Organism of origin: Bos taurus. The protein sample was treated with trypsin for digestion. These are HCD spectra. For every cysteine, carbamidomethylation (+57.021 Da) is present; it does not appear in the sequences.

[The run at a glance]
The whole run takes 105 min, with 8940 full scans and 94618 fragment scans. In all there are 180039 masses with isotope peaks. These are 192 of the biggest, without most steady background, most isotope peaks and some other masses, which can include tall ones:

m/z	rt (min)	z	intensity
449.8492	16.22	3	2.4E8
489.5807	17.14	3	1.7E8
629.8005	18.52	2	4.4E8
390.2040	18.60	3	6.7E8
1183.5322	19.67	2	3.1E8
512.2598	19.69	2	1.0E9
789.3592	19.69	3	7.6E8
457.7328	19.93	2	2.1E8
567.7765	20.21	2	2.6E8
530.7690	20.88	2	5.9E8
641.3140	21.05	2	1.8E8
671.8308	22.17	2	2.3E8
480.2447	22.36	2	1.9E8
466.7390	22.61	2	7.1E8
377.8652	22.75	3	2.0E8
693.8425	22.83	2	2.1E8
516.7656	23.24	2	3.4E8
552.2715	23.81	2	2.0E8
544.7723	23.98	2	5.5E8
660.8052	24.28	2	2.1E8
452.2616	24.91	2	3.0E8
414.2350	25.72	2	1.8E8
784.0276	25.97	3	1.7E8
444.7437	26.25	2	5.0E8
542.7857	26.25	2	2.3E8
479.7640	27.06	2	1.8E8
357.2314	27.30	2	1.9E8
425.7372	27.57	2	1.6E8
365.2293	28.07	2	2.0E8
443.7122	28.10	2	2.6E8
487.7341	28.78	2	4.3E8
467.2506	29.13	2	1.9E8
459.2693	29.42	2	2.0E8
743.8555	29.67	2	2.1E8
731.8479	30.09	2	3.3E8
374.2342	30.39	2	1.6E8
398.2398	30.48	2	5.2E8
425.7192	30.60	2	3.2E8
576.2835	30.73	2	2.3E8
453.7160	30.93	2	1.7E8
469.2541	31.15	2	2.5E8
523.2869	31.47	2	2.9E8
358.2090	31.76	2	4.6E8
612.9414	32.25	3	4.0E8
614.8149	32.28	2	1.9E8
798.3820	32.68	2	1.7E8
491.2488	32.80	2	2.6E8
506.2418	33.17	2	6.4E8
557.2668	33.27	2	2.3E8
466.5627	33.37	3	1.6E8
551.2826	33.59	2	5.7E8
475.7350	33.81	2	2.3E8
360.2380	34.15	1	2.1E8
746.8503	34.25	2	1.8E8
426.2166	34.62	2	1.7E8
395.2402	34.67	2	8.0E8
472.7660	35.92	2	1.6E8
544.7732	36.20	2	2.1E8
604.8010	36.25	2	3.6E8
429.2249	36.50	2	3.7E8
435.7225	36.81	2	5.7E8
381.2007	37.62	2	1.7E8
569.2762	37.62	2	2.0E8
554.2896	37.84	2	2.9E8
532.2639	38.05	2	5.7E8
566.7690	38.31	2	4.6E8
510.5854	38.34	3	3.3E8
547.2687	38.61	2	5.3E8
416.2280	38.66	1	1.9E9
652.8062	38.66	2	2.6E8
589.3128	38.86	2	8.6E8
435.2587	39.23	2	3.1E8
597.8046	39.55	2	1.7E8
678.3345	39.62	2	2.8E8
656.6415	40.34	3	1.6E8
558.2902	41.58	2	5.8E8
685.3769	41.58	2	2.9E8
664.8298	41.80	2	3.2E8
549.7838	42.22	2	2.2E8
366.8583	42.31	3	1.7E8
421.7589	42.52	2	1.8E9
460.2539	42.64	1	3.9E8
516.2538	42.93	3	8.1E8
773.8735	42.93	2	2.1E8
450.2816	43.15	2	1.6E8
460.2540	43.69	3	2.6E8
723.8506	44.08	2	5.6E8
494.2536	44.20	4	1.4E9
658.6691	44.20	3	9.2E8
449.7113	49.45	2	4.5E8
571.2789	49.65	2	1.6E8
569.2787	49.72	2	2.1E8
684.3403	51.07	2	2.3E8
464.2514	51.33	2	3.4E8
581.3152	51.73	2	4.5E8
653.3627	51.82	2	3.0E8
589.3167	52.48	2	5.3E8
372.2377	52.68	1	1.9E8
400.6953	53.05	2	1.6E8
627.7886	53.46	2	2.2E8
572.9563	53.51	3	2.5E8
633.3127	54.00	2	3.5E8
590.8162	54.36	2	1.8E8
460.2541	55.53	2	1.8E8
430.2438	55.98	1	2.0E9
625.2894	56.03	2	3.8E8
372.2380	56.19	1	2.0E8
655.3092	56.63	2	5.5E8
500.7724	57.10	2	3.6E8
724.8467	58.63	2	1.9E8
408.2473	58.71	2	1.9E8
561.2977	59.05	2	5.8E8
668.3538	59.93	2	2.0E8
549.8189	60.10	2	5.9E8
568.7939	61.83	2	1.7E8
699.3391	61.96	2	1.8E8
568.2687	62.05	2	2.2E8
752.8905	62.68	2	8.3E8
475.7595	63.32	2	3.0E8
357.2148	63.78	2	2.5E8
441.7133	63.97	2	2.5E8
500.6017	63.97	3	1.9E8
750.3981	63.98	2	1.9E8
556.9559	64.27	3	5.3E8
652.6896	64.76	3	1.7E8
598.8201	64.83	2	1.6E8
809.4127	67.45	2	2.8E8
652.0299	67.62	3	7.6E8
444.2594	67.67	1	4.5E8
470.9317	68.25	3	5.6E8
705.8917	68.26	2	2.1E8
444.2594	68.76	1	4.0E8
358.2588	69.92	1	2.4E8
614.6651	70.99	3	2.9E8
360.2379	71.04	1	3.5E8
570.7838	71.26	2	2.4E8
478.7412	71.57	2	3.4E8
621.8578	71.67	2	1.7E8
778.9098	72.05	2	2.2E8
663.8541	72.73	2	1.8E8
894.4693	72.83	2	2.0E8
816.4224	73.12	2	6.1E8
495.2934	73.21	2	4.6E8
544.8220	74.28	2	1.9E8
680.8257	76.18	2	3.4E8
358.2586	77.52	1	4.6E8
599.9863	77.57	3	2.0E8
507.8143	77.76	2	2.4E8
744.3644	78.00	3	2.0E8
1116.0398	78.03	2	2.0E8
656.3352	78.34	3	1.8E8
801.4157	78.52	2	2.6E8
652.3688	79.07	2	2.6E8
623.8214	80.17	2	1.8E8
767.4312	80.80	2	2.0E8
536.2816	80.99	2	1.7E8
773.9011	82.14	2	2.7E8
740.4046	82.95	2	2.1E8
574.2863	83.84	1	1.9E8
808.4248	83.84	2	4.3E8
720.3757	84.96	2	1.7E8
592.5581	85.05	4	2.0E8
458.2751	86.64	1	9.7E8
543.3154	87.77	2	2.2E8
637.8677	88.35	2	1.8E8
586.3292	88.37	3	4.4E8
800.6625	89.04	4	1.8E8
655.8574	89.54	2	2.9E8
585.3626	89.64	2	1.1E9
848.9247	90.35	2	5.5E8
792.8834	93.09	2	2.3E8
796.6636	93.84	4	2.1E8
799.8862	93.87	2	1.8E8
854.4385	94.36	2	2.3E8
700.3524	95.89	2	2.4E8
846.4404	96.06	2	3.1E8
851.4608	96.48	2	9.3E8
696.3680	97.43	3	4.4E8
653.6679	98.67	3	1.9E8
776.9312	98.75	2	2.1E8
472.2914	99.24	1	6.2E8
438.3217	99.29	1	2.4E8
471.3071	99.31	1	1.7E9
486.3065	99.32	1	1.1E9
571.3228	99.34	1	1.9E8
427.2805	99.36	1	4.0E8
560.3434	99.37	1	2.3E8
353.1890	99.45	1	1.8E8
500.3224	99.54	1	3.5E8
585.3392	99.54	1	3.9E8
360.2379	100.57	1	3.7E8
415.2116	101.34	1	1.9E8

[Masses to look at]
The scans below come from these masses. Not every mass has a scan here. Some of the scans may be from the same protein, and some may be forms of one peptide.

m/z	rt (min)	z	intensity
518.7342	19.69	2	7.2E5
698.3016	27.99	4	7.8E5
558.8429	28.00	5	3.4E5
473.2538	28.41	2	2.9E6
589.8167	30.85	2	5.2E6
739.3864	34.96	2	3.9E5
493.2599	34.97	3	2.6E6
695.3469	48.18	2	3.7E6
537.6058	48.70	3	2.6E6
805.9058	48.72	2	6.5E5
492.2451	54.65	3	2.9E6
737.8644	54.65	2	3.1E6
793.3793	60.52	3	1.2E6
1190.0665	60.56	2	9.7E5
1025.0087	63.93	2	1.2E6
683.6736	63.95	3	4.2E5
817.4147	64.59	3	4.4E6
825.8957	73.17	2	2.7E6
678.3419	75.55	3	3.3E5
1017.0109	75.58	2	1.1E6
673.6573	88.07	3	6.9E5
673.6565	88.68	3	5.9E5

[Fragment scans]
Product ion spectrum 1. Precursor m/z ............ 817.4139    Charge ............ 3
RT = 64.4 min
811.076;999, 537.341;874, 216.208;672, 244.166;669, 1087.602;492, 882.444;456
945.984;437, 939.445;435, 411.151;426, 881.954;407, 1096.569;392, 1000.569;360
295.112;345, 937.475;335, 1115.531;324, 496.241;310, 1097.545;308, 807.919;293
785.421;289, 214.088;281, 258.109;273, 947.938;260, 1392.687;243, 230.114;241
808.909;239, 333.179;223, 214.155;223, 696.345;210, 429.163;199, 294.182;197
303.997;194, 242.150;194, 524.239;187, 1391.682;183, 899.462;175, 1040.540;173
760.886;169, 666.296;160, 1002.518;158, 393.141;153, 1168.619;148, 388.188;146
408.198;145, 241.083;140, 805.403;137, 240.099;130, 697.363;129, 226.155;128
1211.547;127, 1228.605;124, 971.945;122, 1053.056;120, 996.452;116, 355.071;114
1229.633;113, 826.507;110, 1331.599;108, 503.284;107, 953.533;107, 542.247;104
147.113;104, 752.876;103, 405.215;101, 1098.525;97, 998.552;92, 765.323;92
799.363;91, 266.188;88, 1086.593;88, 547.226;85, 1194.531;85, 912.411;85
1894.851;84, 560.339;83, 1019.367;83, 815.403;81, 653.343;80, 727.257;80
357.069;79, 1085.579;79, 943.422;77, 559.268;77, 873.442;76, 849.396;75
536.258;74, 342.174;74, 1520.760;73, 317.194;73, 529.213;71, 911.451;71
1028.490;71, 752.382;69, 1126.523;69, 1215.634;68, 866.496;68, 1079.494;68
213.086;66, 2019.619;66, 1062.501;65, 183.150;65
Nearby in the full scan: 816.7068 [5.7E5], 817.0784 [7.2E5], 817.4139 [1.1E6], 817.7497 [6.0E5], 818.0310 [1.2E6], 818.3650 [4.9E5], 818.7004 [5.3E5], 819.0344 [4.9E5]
Putative IDs:
  QESTLQEIQSHGASSSLEPPVPK at M+1 - 0.99
Source protein: Ankyrin 2 (ANK2, A0AAA9T728)
Matched peaks: y1 at 147.113 | y2 at 244.166 | y5 at 537.341 | y8 at 866.496 | y9 at 953.533 | y12 at 1168.619 | y13^2 at 653.343 | y14 at 1392.687 | y15 at 1520.760 | y15^2 at 760.886 | y17^2 at 881.954 | y18^2 at 945.984 | y19^2 at 1002.518 | y20^2 at 1053.056 | y21^2 at 1096.569 | b2 at 258.109 | b5 at 559.268 | y2-H2O at 226.155 | y15-NH3^2 at 752.382 | y16-NH3^2 at 808.909 | y17-NH3^2 at 873.442 | y18-NH3^2 at 937.475 | b2-H2O at 240.099 | b2-NH3 at 241.083 | b4-NH3 at 429.163 | b5-NH3 at 542.247 | b7-NH3 at 799.363 | b8-H2O at 911.451 | b10-H2O at 1126.523 | b13-H2O at 1391.682 | b18-H2O at 1894.851 | b18-H2O^2 at 947.938 | b19-H2O^2 at 996.452 | a2 at 230.114 | p-H2O^3 at 811.076 | int. LQ-CO at 214.155 | int. LQ at 242.150 | int. PPV at 294.182

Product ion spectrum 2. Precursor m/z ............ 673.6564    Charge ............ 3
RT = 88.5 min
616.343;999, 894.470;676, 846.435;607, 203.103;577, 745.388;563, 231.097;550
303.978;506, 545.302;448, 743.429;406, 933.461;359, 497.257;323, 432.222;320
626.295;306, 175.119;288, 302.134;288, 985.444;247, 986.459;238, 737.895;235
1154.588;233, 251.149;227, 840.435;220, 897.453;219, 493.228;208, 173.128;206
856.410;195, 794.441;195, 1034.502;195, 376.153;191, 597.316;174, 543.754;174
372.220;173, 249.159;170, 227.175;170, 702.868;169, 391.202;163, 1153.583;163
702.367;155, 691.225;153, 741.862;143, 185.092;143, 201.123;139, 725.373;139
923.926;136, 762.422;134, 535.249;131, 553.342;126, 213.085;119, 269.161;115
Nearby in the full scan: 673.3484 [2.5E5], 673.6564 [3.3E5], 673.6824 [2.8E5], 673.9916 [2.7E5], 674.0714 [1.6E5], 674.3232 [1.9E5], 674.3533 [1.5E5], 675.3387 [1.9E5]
Putative IDs:
  M[Oxidation]DIVHLMETSTEALQER - 0.98
Source protein: Ankyrin 2 (ANK2, A0AAA9T728)
Matched peaks: y1 at 175.119 | y3 at 432.222 | y4 at 545.302 | y5 at 616.343 | y6 at 745.388 | y7 at 846.435 | y8 at 933.461 | y9 at 1034.502 | b3 at 376.153 | b6 at 725.373 | b7 at 856.410 | b8 at 985.444 | b8^2 at 493.228 | b9^2 at 543.754 | int. TEA at 302.134

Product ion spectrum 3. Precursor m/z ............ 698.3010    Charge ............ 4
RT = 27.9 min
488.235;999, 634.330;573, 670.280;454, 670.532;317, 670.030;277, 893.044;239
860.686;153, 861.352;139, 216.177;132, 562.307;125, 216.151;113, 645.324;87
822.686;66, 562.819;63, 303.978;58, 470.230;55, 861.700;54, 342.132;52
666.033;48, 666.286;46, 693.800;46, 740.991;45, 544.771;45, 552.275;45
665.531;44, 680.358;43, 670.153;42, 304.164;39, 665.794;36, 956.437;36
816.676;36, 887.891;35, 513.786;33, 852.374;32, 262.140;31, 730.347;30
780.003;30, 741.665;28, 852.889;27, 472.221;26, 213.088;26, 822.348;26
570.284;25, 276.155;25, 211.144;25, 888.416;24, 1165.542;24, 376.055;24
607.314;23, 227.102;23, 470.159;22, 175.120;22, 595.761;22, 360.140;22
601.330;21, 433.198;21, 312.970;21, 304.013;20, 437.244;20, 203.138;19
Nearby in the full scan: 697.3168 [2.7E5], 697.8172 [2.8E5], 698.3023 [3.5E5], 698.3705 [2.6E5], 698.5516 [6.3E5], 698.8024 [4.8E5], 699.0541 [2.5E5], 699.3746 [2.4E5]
Putative IDs:
  IPDEN[Deamidated]GHDHAEDQQDEQERIEER - 0.90
Source protein: Ankyrin 2 (ANK2, A0AAA9T728)
Matched peaks: y1 at 175.120 | y2 at 304.164 | y3 at 433.198 | y8^2 at 544.771 | y11^2 at 730.347 | y13^2 at 852.374 | y14^2 at 887.891 | y15^2 at 956.437 | y18^3 at 740.991 | y20^3 at 822.348 | y21^3 at 860.686 | y22^3 at 893.044 | y22^4 at 670.030 | b2 at 211.144 | b8-H2O at 861.352 | p-H2O^4 at 693.800 | y22^4+i at 670.280 | y22^4+2i at 670.532 | y20^3+i at 822.686

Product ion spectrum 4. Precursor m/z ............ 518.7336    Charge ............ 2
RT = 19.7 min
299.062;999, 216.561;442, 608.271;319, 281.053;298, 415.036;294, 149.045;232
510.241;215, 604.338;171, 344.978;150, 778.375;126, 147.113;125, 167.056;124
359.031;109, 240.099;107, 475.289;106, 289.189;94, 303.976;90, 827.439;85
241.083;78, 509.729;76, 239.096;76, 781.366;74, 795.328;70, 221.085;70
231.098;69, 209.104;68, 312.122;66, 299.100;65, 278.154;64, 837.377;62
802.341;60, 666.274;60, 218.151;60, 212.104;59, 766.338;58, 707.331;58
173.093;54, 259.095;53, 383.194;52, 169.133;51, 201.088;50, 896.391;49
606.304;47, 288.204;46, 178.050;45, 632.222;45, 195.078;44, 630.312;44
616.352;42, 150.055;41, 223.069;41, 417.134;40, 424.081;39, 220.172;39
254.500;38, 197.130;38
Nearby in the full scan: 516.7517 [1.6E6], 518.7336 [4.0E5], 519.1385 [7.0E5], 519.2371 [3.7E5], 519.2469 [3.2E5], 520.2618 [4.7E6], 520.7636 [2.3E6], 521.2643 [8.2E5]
Putative IDs:
  EEAVSQDMK - 0.99
Source protein: Ankyrin 2 (ANK2, A0AAA9T728)
Matched peaks: y1 at 147.113 | y2 at 278.154 | y5 at 608.271 | y6 at 707.331 | y7 at 778.375 | b2 at 259.095 | b2-H2O at 241.083 | b3-H2O at 312.122 | a2 at 231.098 | p-H2O^2 at 509.729

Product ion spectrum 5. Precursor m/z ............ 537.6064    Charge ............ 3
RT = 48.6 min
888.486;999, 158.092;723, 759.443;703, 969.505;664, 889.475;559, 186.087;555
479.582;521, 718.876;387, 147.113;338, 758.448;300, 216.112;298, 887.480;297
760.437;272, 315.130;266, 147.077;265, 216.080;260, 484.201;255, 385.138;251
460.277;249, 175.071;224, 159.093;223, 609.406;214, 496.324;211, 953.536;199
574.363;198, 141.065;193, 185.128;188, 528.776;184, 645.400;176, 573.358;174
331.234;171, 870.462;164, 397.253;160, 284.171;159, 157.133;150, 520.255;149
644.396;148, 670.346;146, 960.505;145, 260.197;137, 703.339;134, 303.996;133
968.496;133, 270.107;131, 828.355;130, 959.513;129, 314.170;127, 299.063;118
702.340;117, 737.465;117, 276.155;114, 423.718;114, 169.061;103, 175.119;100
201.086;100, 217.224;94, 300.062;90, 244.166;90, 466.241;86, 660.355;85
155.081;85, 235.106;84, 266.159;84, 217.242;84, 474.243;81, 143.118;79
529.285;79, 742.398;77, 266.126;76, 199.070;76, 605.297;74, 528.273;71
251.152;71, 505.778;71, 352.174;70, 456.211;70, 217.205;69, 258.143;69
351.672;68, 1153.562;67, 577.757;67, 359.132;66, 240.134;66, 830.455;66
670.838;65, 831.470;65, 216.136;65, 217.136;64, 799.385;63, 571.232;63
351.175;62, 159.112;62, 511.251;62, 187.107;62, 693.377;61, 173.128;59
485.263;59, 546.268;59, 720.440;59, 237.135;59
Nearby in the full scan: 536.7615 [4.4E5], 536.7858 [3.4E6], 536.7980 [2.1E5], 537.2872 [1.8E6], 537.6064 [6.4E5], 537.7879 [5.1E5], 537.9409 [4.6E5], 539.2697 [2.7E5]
Putative IDs:
  SSPGDDVSEQLVIHK - 0.90
Source protein: Ankyrin 2 (ANK2, A0AAA9T728)
Matched peaks: y1 at 147.113 | y2 at 284.171 | y3 at 397.253 | y4 at 496.324 | y5 at 609.406 | y6 at 737.465 | y8 at 953.536 | y12^2 at 670.346 | y13^2 at 718.876 | y13^3 at 479.582 | b2 at 175.071 | y2-H2O at 266.159 | y6-NH3 at 720.440 | a2 at 147.077
Further peaks fit a co-eluting peptide: NAENAIEALK (2+, m/z 536.79): b2 at 186.087 | y2 at 260.197 | b3 at 315.130 | y3 at 331.234 | y4 at 460.277 | y5 at 573.358 | y6 at 644.396 | y8 at 887.480

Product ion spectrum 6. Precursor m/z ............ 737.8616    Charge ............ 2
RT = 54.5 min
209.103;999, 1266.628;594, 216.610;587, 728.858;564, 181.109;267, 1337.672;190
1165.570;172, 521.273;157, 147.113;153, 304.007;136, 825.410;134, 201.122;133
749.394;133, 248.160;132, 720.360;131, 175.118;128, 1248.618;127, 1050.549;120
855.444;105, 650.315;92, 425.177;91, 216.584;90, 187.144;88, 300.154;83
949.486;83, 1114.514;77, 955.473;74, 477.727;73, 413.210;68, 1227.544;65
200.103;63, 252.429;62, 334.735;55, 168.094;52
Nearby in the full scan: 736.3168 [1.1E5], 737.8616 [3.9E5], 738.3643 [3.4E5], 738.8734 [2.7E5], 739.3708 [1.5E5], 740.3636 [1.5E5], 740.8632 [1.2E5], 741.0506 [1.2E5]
Putative IDs:
  HATDTSLVECLTK - 0.99
Source protein: Ankyrin 2 (ANK2, A0AAA9T728)
Matched peaks: y1 at 147.113 | y2 at 248.160 | y4 at 521.273 | y5 at 650.315 | y6 at 749.394 | y8 at 949.486 | y9 at 1050.549 | y10 at 1165.570 | y11 at 1266.628 | y12 at 1337.672 | b2 at 209.103 | b4 at 425.177 | b8 at 825.410 | b8^2 at 413.210 | b9^2 at 477.727 | b11 at 1227.544 | y11-H2O at 1248.618 | a2 at 181.109 | p-H2O^2 at 728.858 | int. SL at 201.122

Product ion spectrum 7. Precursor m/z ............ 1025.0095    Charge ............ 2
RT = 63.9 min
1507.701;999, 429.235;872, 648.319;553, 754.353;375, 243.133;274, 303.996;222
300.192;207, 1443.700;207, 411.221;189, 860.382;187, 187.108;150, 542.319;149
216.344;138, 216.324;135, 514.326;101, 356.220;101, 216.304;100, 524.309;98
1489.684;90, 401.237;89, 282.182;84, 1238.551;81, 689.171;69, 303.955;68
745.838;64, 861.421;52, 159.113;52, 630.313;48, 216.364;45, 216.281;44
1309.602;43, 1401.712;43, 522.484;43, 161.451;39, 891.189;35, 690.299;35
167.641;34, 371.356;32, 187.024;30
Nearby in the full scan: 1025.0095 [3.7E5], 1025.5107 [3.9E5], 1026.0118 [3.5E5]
Putative IDs:
  SVIEIPTATM[Oxidation]ENVPSTESK - 0.90
Source protein: Ankyrin 2 (ANK2, A0AAA9T728)
Matched peaks: y6 at 648.319 | y8 at 861.421 | y11 at 1238.551 | y12 at 1309.602 | y14 at 1507.701 | y14^2 at 754.353 | b2 at 187.108 | b3 at 300.192 | b4 at 429.235 | b5 at 542.319 | b13 at 1401.712 | y6-H2O at 630.313 | y14-CH4SO at 1443.700 | y14-H2O at 1489.684 | y14-NH3^2 at 745.838 | b3-H2O at 282.182 | b4-H2O at 411.221 | b5-H2O at 524.309 | a2 at 159.113 | a4 at 401.237 | a5 at 514.326 | int. IE at 243.133 | int. IEI at 356.220

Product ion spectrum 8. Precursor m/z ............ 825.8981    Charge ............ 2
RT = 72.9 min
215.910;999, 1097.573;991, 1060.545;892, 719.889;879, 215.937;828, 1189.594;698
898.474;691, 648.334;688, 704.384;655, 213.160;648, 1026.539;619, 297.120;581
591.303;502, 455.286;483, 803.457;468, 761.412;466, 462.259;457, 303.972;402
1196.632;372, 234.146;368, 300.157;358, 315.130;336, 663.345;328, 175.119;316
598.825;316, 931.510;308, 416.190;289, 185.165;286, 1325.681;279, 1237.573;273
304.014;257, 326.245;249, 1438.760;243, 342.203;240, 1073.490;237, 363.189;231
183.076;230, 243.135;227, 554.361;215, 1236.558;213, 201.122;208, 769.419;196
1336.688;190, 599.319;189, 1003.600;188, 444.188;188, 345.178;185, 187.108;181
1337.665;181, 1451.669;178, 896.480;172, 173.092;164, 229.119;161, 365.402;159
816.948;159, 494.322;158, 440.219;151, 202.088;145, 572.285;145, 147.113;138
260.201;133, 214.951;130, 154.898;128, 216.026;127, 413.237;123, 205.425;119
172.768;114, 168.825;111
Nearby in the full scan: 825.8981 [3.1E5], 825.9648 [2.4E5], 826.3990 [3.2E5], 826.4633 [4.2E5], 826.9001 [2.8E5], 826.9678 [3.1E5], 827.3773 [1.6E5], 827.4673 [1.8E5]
Putative IDs:
  EANFEEQVLEVESK - 0.99
Source protein: Ankyrin 2 (ANK2, A0AAA9T728)
Matched peaks: y1 at 147.113 | y2 at 234.146 | y3 at 363.189 | y4 at 462.259 | y5 at 591.303 | y6 at 704.384 | y7 at 803.457 | y8 at 931.510 | y9 at 1060.545 | y10 at 1189.594 | y11 at 1336.688 | b3 at 315.130 | y3-H2O at 345.178 | b2-H2O at 183.076 | b3-H2O at 297.120 | b4-H2O at 444.188 | a2 at 173.092 | int. VLE at 342.203

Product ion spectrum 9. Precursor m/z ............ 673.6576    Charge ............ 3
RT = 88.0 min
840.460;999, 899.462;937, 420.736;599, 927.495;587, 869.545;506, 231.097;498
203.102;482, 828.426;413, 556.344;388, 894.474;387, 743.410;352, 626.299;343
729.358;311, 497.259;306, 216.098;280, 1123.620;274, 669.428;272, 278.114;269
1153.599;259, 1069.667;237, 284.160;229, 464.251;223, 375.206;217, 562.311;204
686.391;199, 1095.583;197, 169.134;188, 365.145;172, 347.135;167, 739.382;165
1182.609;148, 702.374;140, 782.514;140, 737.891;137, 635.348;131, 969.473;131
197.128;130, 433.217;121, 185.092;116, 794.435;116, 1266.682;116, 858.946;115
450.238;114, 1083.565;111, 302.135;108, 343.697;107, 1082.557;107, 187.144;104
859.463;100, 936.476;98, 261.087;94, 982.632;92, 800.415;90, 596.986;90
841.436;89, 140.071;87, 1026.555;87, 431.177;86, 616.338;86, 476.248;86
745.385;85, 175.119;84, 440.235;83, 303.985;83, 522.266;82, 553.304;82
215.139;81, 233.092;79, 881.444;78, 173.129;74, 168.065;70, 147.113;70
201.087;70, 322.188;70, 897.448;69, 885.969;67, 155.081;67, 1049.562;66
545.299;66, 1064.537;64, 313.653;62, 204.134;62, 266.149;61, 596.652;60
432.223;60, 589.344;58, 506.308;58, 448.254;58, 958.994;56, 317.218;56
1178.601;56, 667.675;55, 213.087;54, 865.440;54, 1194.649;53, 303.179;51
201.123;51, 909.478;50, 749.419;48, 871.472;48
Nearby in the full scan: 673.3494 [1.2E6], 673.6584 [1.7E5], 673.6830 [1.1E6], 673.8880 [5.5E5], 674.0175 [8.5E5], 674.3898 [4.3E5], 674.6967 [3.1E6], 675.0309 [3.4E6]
Same precursor as scan 2. A modification may sit on another residue here, which would move the fragments between the two sites. The peaks in common include that scan's y1, y3, y4, y5 and y6.
Putative IDs:
  MDIVHLM[Oxidation]ETSTEALQER - 0.80
  M[Oxidation]DIVHLMETSTEALQER - 0.05
Same sequence; the site is what is uncertain.
Source protein: Ankyrin 2 (ANK2, A0AAA9T728)
Matched peaks (top candidate): y1 at 175.119 | y3 at 432.223 | y4 at 545.299 | y5 at 616.338 | y6 at 745.385 | y7-H2O at 828.426
Further peaks fit a co-eluting peptide: TEAEIAHIALETLEGHQR (3+, m/z 673.35): b2 at 231.097 | b3 at 302.135 | y2 at 303.179 | b4 at 431.177 | y3 at 440.235 | y4 at 497.259 | y5 at 626.299 | y6 at 739.382 | b8 at 865.440 | b9 at 936.476 | y8 at 969.473 | b10 at 1049.562 | y9 at 1082.557 | y10 at 1153.599 | b11 at 1178.601 | y11 at 1266.682

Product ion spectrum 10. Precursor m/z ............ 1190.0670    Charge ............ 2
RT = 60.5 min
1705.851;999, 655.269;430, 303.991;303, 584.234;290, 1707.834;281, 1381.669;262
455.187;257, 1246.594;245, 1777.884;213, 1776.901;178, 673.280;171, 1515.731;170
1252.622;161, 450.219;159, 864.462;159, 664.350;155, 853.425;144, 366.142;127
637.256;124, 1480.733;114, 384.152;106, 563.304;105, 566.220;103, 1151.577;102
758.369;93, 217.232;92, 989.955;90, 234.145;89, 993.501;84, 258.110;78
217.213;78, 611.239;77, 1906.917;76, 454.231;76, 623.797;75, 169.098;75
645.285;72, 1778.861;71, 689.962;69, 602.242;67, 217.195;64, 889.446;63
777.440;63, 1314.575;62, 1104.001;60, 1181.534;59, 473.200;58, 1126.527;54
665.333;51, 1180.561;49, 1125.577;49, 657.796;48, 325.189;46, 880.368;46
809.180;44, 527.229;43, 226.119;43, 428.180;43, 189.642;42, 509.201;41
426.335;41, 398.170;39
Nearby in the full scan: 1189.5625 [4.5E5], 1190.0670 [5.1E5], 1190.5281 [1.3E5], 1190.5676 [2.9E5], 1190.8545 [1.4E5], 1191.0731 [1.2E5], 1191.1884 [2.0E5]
Putative IDs:
  EGGTGAEAPQVETSAESLTLSESK at M+1 - 0.99
Source protein: Ankyrin 2 (ANK2, A0AAA9T728)
Matched peaks: y2 at 234.145 | y4 at 450.219 | y5 at 563.304 | y6 at 664.350 | y7 at 777.440 | y8 at 864.462 | y9 at 993.501 | y11 at 1151.577 | y12 at 1252.622 | y13 at 1381.669 | y14 at 1480.733 | y16 at 1705.851 | y16^2 at 853.425 | y17 at 1776.901 | b6 at 473.200 | b7 at 602.242 | b8 at 673.280 | b14 at 1314.575 | b5-H2O at 384.152 | b6-H2O at 455.187 | b7-H2O at 584.234 | b8-H2O at 655.269 | a8 at 645.285 | p-H2O^2 at 1180.561 | int. AP at 169.098 | int. PQ at 226.119 | int. GAE at 258.110 | int. PQV at 325.189 | int. PQVE at 454.231

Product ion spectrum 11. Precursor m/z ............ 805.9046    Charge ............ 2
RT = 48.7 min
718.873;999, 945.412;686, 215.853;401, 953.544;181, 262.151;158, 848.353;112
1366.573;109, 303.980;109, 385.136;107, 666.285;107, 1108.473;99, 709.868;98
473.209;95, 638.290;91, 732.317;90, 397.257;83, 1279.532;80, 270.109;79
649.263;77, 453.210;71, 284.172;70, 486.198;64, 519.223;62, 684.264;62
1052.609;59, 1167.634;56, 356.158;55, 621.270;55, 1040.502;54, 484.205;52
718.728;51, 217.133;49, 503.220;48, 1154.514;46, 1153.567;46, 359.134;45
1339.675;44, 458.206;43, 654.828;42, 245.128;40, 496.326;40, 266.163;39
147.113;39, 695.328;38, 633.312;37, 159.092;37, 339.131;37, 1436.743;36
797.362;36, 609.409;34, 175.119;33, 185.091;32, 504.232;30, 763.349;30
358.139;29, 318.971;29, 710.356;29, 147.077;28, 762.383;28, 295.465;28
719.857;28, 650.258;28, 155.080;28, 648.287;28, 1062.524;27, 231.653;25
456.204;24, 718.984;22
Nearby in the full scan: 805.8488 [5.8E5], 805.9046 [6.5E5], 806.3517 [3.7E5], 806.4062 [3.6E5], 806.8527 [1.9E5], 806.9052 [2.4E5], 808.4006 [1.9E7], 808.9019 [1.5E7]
Same neutral mass as scan 5, at another charge and at about the same time. Shared peaks include that scan's y1, y2, y3, y4, y5, y8 and y13^2.
Putative IDs:
  SSPGDDVSEQLVIHK - 0.99
Source protein: Ankyrin 2 (ANK2, A0AAA9T728)
Matched peaks: y1 at 147.113 | y2 at 284.172 | y3 at 397.257 | y4 at 496.326 | y5 at 609.409 | y8 at 953.544 | y9 at 1052.609 | y10 at 1167.634 | y12 at 1339.675 | y13 at 1436.743 | y13^2 at 718.873 | y14^2 at 762.383 | y2-H2O at 266.163 | y13-H2O^2 at 709.868 | y13-NH3^2 at 710.356 | a2 at 147.077 | int. PGD at 270.109 | int. PGDD at 385.136 | int. PGDDV at 484.205
Further peaks fit a co-eluting peptide: FPSGNYPPCVDDSR (2+, m/z 805.85): y1 at 175.119 | b2 at 245.128 | y2 at 262.151 | b6 at 666.285 | y7 at 848.353 | y8 at 945.412 | y9 at 1108.473 | y11 at 1279.532 | y12 at 1366.573

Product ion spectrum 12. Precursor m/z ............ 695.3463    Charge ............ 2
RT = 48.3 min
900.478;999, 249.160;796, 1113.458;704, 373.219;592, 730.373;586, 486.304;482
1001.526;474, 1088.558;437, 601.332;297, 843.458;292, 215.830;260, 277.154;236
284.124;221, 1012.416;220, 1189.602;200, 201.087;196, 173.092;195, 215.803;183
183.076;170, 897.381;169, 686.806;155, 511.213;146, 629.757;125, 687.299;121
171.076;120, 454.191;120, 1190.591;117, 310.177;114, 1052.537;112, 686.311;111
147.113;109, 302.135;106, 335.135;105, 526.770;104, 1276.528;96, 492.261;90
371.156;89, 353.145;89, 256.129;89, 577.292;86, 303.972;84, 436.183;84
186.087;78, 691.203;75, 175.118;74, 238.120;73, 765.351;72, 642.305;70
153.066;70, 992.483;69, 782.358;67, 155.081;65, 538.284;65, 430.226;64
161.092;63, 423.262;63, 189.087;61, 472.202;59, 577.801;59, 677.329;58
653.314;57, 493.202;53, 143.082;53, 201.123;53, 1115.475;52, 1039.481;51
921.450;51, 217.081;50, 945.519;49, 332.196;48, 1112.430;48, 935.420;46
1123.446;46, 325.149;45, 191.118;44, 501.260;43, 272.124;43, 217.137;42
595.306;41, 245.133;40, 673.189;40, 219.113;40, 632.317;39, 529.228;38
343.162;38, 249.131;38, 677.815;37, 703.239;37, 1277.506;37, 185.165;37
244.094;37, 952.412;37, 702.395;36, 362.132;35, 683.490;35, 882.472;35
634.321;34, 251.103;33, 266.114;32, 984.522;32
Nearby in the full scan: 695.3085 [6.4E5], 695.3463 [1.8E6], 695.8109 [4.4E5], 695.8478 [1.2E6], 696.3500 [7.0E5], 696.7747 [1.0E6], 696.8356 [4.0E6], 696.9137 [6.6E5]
Putative IDs:
  EATSTGLEDLPTR - 0.99
Source protein: Ankyrin 2 (ANK2, A0AAA9T728)
Matched peaks: y1 at 175.118 | y3 at 373.219 | y4 at 486.304 | y5 at 601.332 | y6 at 730.373 | y7 at 843.458 | y8 at 900.478 | y9 at 1001.526 | y10 at 1088.558 | y11 at 1189.602 | y11^2 at 595.306 | b2 at 201.087 | b3 at 302.135 | y8-H2O at 882.472 | y9-H2O^2 at 492.261 | b2-H2O at 183.076 | b3-H2O at 284.124 | b4-H2O at 371.156 | b5-H2O at 472.202 | b6-H2O at 529.228 | b7-H2O at 642.305 | a2 at 173.092 | int. TS-CO at 161.092 | int. TS-H2O at 171.076 | int. TS at 189.087
Further peaks fit a co-eluting peptide: LYTDDEDDIYK (2+, m/z 695.31): y1 at 147.113 | b2 at 277.154 | y2 at 310.177 | y3 at 423.262 | y4 at 538.284 | y5 at 653.314 | y6 at 782.358 | y7 at 897.381 | y8 at 1012.416 | y9 at 1113.458 | y10 at 1276.528

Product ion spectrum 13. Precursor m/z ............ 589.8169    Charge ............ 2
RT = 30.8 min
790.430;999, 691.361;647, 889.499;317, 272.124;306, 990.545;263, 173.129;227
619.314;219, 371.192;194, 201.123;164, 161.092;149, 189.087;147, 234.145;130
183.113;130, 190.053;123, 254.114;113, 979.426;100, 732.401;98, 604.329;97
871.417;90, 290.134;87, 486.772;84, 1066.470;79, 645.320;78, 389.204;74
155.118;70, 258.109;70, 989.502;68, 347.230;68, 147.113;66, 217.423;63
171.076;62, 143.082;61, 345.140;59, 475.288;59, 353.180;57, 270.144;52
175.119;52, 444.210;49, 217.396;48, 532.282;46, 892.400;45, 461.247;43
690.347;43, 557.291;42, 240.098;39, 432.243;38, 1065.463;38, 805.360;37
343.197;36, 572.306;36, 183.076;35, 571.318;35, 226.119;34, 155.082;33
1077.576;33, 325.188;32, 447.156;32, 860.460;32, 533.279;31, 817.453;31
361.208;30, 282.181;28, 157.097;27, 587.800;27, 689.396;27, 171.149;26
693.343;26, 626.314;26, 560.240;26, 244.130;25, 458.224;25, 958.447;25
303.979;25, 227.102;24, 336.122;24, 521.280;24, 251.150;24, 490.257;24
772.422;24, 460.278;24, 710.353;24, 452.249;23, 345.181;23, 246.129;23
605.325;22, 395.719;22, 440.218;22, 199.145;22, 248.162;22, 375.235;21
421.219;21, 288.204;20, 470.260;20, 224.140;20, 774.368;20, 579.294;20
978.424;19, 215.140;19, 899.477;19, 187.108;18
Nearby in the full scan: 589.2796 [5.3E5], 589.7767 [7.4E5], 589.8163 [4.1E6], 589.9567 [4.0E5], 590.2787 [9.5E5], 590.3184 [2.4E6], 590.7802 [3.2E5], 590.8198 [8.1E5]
Putative IDs:
  TSTVVSEQISK - 0.99
Source protein: Ankyrin 2 (ANK2, A0AAA9T728)
Matched peaks: y1 at 147.113 | y2 at 234.145 | y3 at 347.230 | y4 at 475.288 | y5 at 604.329 | y6 at 691.361 | y7 at 790.430 | y7^2 at 395.719 | y8 at 889.499 | y9 at 990.545 | y10 at 1077.576 | b2 at 189.087 | b3 at 290.134 | b4 at 389.204 | y7-H2O at 772.422 | y9-H2O^2 at 486.772 | b2-H2O at 171.076 | b3-H2O at 272.124 | b4-H2O at 371.192 | b5-H2O at 470.260 | b6-H2O at 557.291 | a2 at 161.092 | a4 at 361.208 | int. VV-CO at 171.149 | int. TV-CO at 173.129 | int. TV-H2O at 183.113 | int. VS at 187.108 | int. VV at 199.145 | int. TV at 201.123 | int. EQ-H2O at 240.098 | int. EQ at 258.109 | int. SEQ at 345.140 | int. VSEQ at 444.210 | int. SEQI at 458.224

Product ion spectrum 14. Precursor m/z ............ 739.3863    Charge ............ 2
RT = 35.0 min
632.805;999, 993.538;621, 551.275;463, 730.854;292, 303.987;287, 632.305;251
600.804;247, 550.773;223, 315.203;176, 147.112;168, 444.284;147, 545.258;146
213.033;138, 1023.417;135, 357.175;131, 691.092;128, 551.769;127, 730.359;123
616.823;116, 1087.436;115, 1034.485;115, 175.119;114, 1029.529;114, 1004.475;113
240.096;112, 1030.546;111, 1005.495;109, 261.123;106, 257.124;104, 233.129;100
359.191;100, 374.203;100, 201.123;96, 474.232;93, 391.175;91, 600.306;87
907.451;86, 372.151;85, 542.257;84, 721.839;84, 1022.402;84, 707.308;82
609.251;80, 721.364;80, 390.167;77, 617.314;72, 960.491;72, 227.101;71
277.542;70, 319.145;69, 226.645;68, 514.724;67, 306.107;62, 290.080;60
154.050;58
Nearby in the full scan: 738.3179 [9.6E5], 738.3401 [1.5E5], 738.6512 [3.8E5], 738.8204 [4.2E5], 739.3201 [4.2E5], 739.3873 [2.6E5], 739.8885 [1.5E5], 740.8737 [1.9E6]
Putative IDs:
  VEQQPSHLDSPLK - 0.90
Source protein: Ankyrin 2 (ANK2, A0AAA9T728)
Matched peaks: y1 at 147.112 | y4 at 444.284 | y9 at 993.538 | b3 at 357.175 | b9 at 1034.485 | a2 at 201.123

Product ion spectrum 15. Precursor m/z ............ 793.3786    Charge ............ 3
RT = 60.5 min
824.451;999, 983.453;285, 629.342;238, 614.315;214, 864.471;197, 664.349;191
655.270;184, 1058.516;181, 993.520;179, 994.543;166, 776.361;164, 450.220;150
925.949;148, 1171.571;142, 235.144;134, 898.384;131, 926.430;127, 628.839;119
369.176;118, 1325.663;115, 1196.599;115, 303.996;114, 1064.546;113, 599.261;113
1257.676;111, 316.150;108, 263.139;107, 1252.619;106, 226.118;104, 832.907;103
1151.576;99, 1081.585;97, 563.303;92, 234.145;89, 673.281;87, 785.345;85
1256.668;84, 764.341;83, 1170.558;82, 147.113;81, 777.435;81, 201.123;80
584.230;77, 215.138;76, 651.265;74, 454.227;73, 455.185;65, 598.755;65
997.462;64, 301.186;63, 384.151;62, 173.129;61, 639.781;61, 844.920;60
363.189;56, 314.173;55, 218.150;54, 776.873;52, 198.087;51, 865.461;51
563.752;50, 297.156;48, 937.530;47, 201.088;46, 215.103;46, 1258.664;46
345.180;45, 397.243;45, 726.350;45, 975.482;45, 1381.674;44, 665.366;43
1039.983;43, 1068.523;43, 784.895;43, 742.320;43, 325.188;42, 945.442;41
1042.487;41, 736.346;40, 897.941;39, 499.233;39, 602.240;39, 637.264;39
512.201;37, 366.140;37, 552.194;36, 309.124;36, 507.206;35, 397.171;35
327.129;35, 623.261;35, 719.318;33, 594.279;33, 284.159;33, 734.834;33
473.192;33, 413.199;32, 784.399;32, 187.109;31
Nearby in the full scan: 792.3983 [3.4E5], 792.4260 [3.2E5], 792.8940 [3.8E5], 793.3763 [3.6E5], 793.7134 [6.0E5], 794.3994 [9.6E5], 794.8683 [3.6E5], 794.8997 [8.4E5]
Putative IDs:
  EGGTGAEAPQVETSAESLTLSESK - 0.99
Source protein: Ankyrin 2 (ANK2, A0AAA9T728)
Matched peaks: y1 at 147.113 | y2 at 234.145 | y3 at 363.189 | y4 at 450.220 | y5 at 563.303 | y6 at 664.349 | y7 at 777.435 | y8 at 864.471 | y9 at 993.520 | y10 at 1064.546 | y11 at 1151.576 | y12 at 1252.619 | y13 at 1381.674 | b6 at 473.192 | b7 at 602.240 | b8 at 673.281 | b10 at 898.384 | b11 at 997.462 | y3-H2O at 345.180 | y9-H2O at 975.482 | y16-NH3^2 at 844.920 | b4-H2O at 327.129 | b5-H2O at 384.151 | b6-H2O at 455.185 | b7-H2O at 584.230 | b8-H2O at 655.270 | int. APQ at 297.156 | int. PQV at 325.188 | int. AEAP at 369.176 | int. PQVE at 454.227

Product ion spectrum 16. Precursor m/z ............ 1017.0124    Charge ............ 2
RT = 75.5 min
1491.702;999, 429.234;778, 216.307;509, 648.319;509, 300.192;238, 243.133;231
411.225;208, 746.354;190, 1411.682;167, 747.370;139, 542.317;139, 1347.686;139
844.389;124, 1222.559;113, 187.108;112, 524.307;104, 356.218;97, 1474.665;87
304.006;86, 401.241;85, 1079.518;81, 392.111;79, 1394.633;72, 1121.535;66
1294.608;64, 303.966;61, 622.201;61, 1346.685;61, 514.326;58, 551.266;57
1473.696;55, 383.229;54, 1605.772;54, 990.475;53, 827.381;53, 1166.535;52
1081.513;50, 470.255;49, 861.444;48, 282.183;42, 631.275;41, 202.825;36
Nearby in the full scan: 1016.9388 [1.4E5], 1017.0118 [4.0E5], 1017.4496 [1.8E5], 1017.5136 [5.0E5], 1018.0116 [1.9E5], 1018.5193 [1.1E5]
Compared with scan 7, the neutral mass is about 15.99 Da lighter. The peaks in common include scan 7's b2, b3, b4, b5 and y6. Shifted by that mass, divided by the ion's charge: that scan's y11 to 1222.559, y14 to 1491.702, y14^2 to 746.354.
Putative IDs:
  SVIEIPTATMENVPSTESK - 0.99
Source protein: Ankyrin 2 (ANK2, A0AAA9T728)
Matched peaks: y5 at 551.266 | y6 at 648.319 | y9 at 990.475 | y11 at 1222.559 | y13 at 1394.633 | y14 at 1491.702 | y14^2 at 746.354 | b2 at 187.108 | b3 at 300.192 | b4 at 429.234 | b5 at 542.317 | y14-H2O at 1473.696 | y14-NH3 at 1474.665 | b3-H2O at 282.183 | b4-H2O at 411.225 | b5-H2O at 524.307 | a4 at 401.241 | a5 at 514.326 | int. IE at 243.133 | int. IEI at 356.218 | int. IPTA at 383.229 | int. PTATME at 631.275

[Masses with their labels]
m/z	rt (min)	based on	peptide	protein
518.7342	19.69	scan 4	EEAVSQDMK	ANK2
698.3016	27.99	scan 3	IPDEN[Deamidated]GHDHAEDQQDEQERIEER	ANK2
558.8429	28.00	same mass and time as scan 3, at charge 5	IPDEN[Deamidated]GHDHAEDQQDEQERIEER	ANK2
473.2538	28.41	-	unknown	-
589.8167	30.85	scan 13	TSTVVSEQISK	ANK2
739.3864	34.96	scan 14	VEQQPSHLDSPLK	ANK2
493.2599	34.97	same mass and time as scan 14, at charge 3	VEQQPSHLDSPLK	ANK2
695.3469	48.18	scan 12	EATSTGLEDLPTR	ANK2
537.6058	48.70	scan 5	SSPGDDVSEQLVIHK	ANK2
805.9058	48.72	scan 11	SSPGDDVSEQLVIHK	ANK2
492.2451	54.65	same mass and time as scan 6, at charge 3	HATDTSLVECLTK	ANK2
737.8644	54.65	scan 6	HATDTSLVECLTK	ANK2
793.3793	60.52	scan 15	EGGTGAEAPQVETSAESLTLSESK	ANK2
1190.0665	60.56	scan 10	EGGTGAEAPQVETSAESLTLSESK at M+1	ANK2
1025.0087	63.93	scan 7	SVIEIPTATM[Oxidation]ENVPSTESK	ANK2
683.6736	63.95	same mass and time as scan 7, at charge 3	SVIEIPTATM[Oxidation]ENVPSTESK	ANK2
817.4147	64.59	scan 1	QESTLQEIQSHGASSSLEPPVPK at M+1	ANK2
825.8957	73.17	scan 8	EANFEEQVLEVESK	ANK2
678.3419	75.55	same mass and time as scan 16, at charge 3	SVIEIPTATMENVPSTESK	ANK2
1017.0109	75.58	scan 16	SVIEIPTATMENVPSTESK	ANK2
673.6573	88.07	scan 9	MDIVHLM[Oxidation]ETSTEALQER (site uncertain)	ANK2
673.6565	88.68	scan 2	M[Oxidation]DIVHLMETSTEALQER	ANK2

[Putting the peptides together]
- Scans 1, 2, 3, 4, 5, 6, 7, 8, 9, 10, 11, 12, 13, 14, 15 and 16: 12 peptides of Ankyrin 2 (ANK2, A0AAA9T728). These scans cover residues 2843-2857, 3030-3077, 3185-3217, 3261-3273, 3328-3346, 3402-3414, 3594-3616, 3671-3683 and 3687-3703 of its 4179 residues.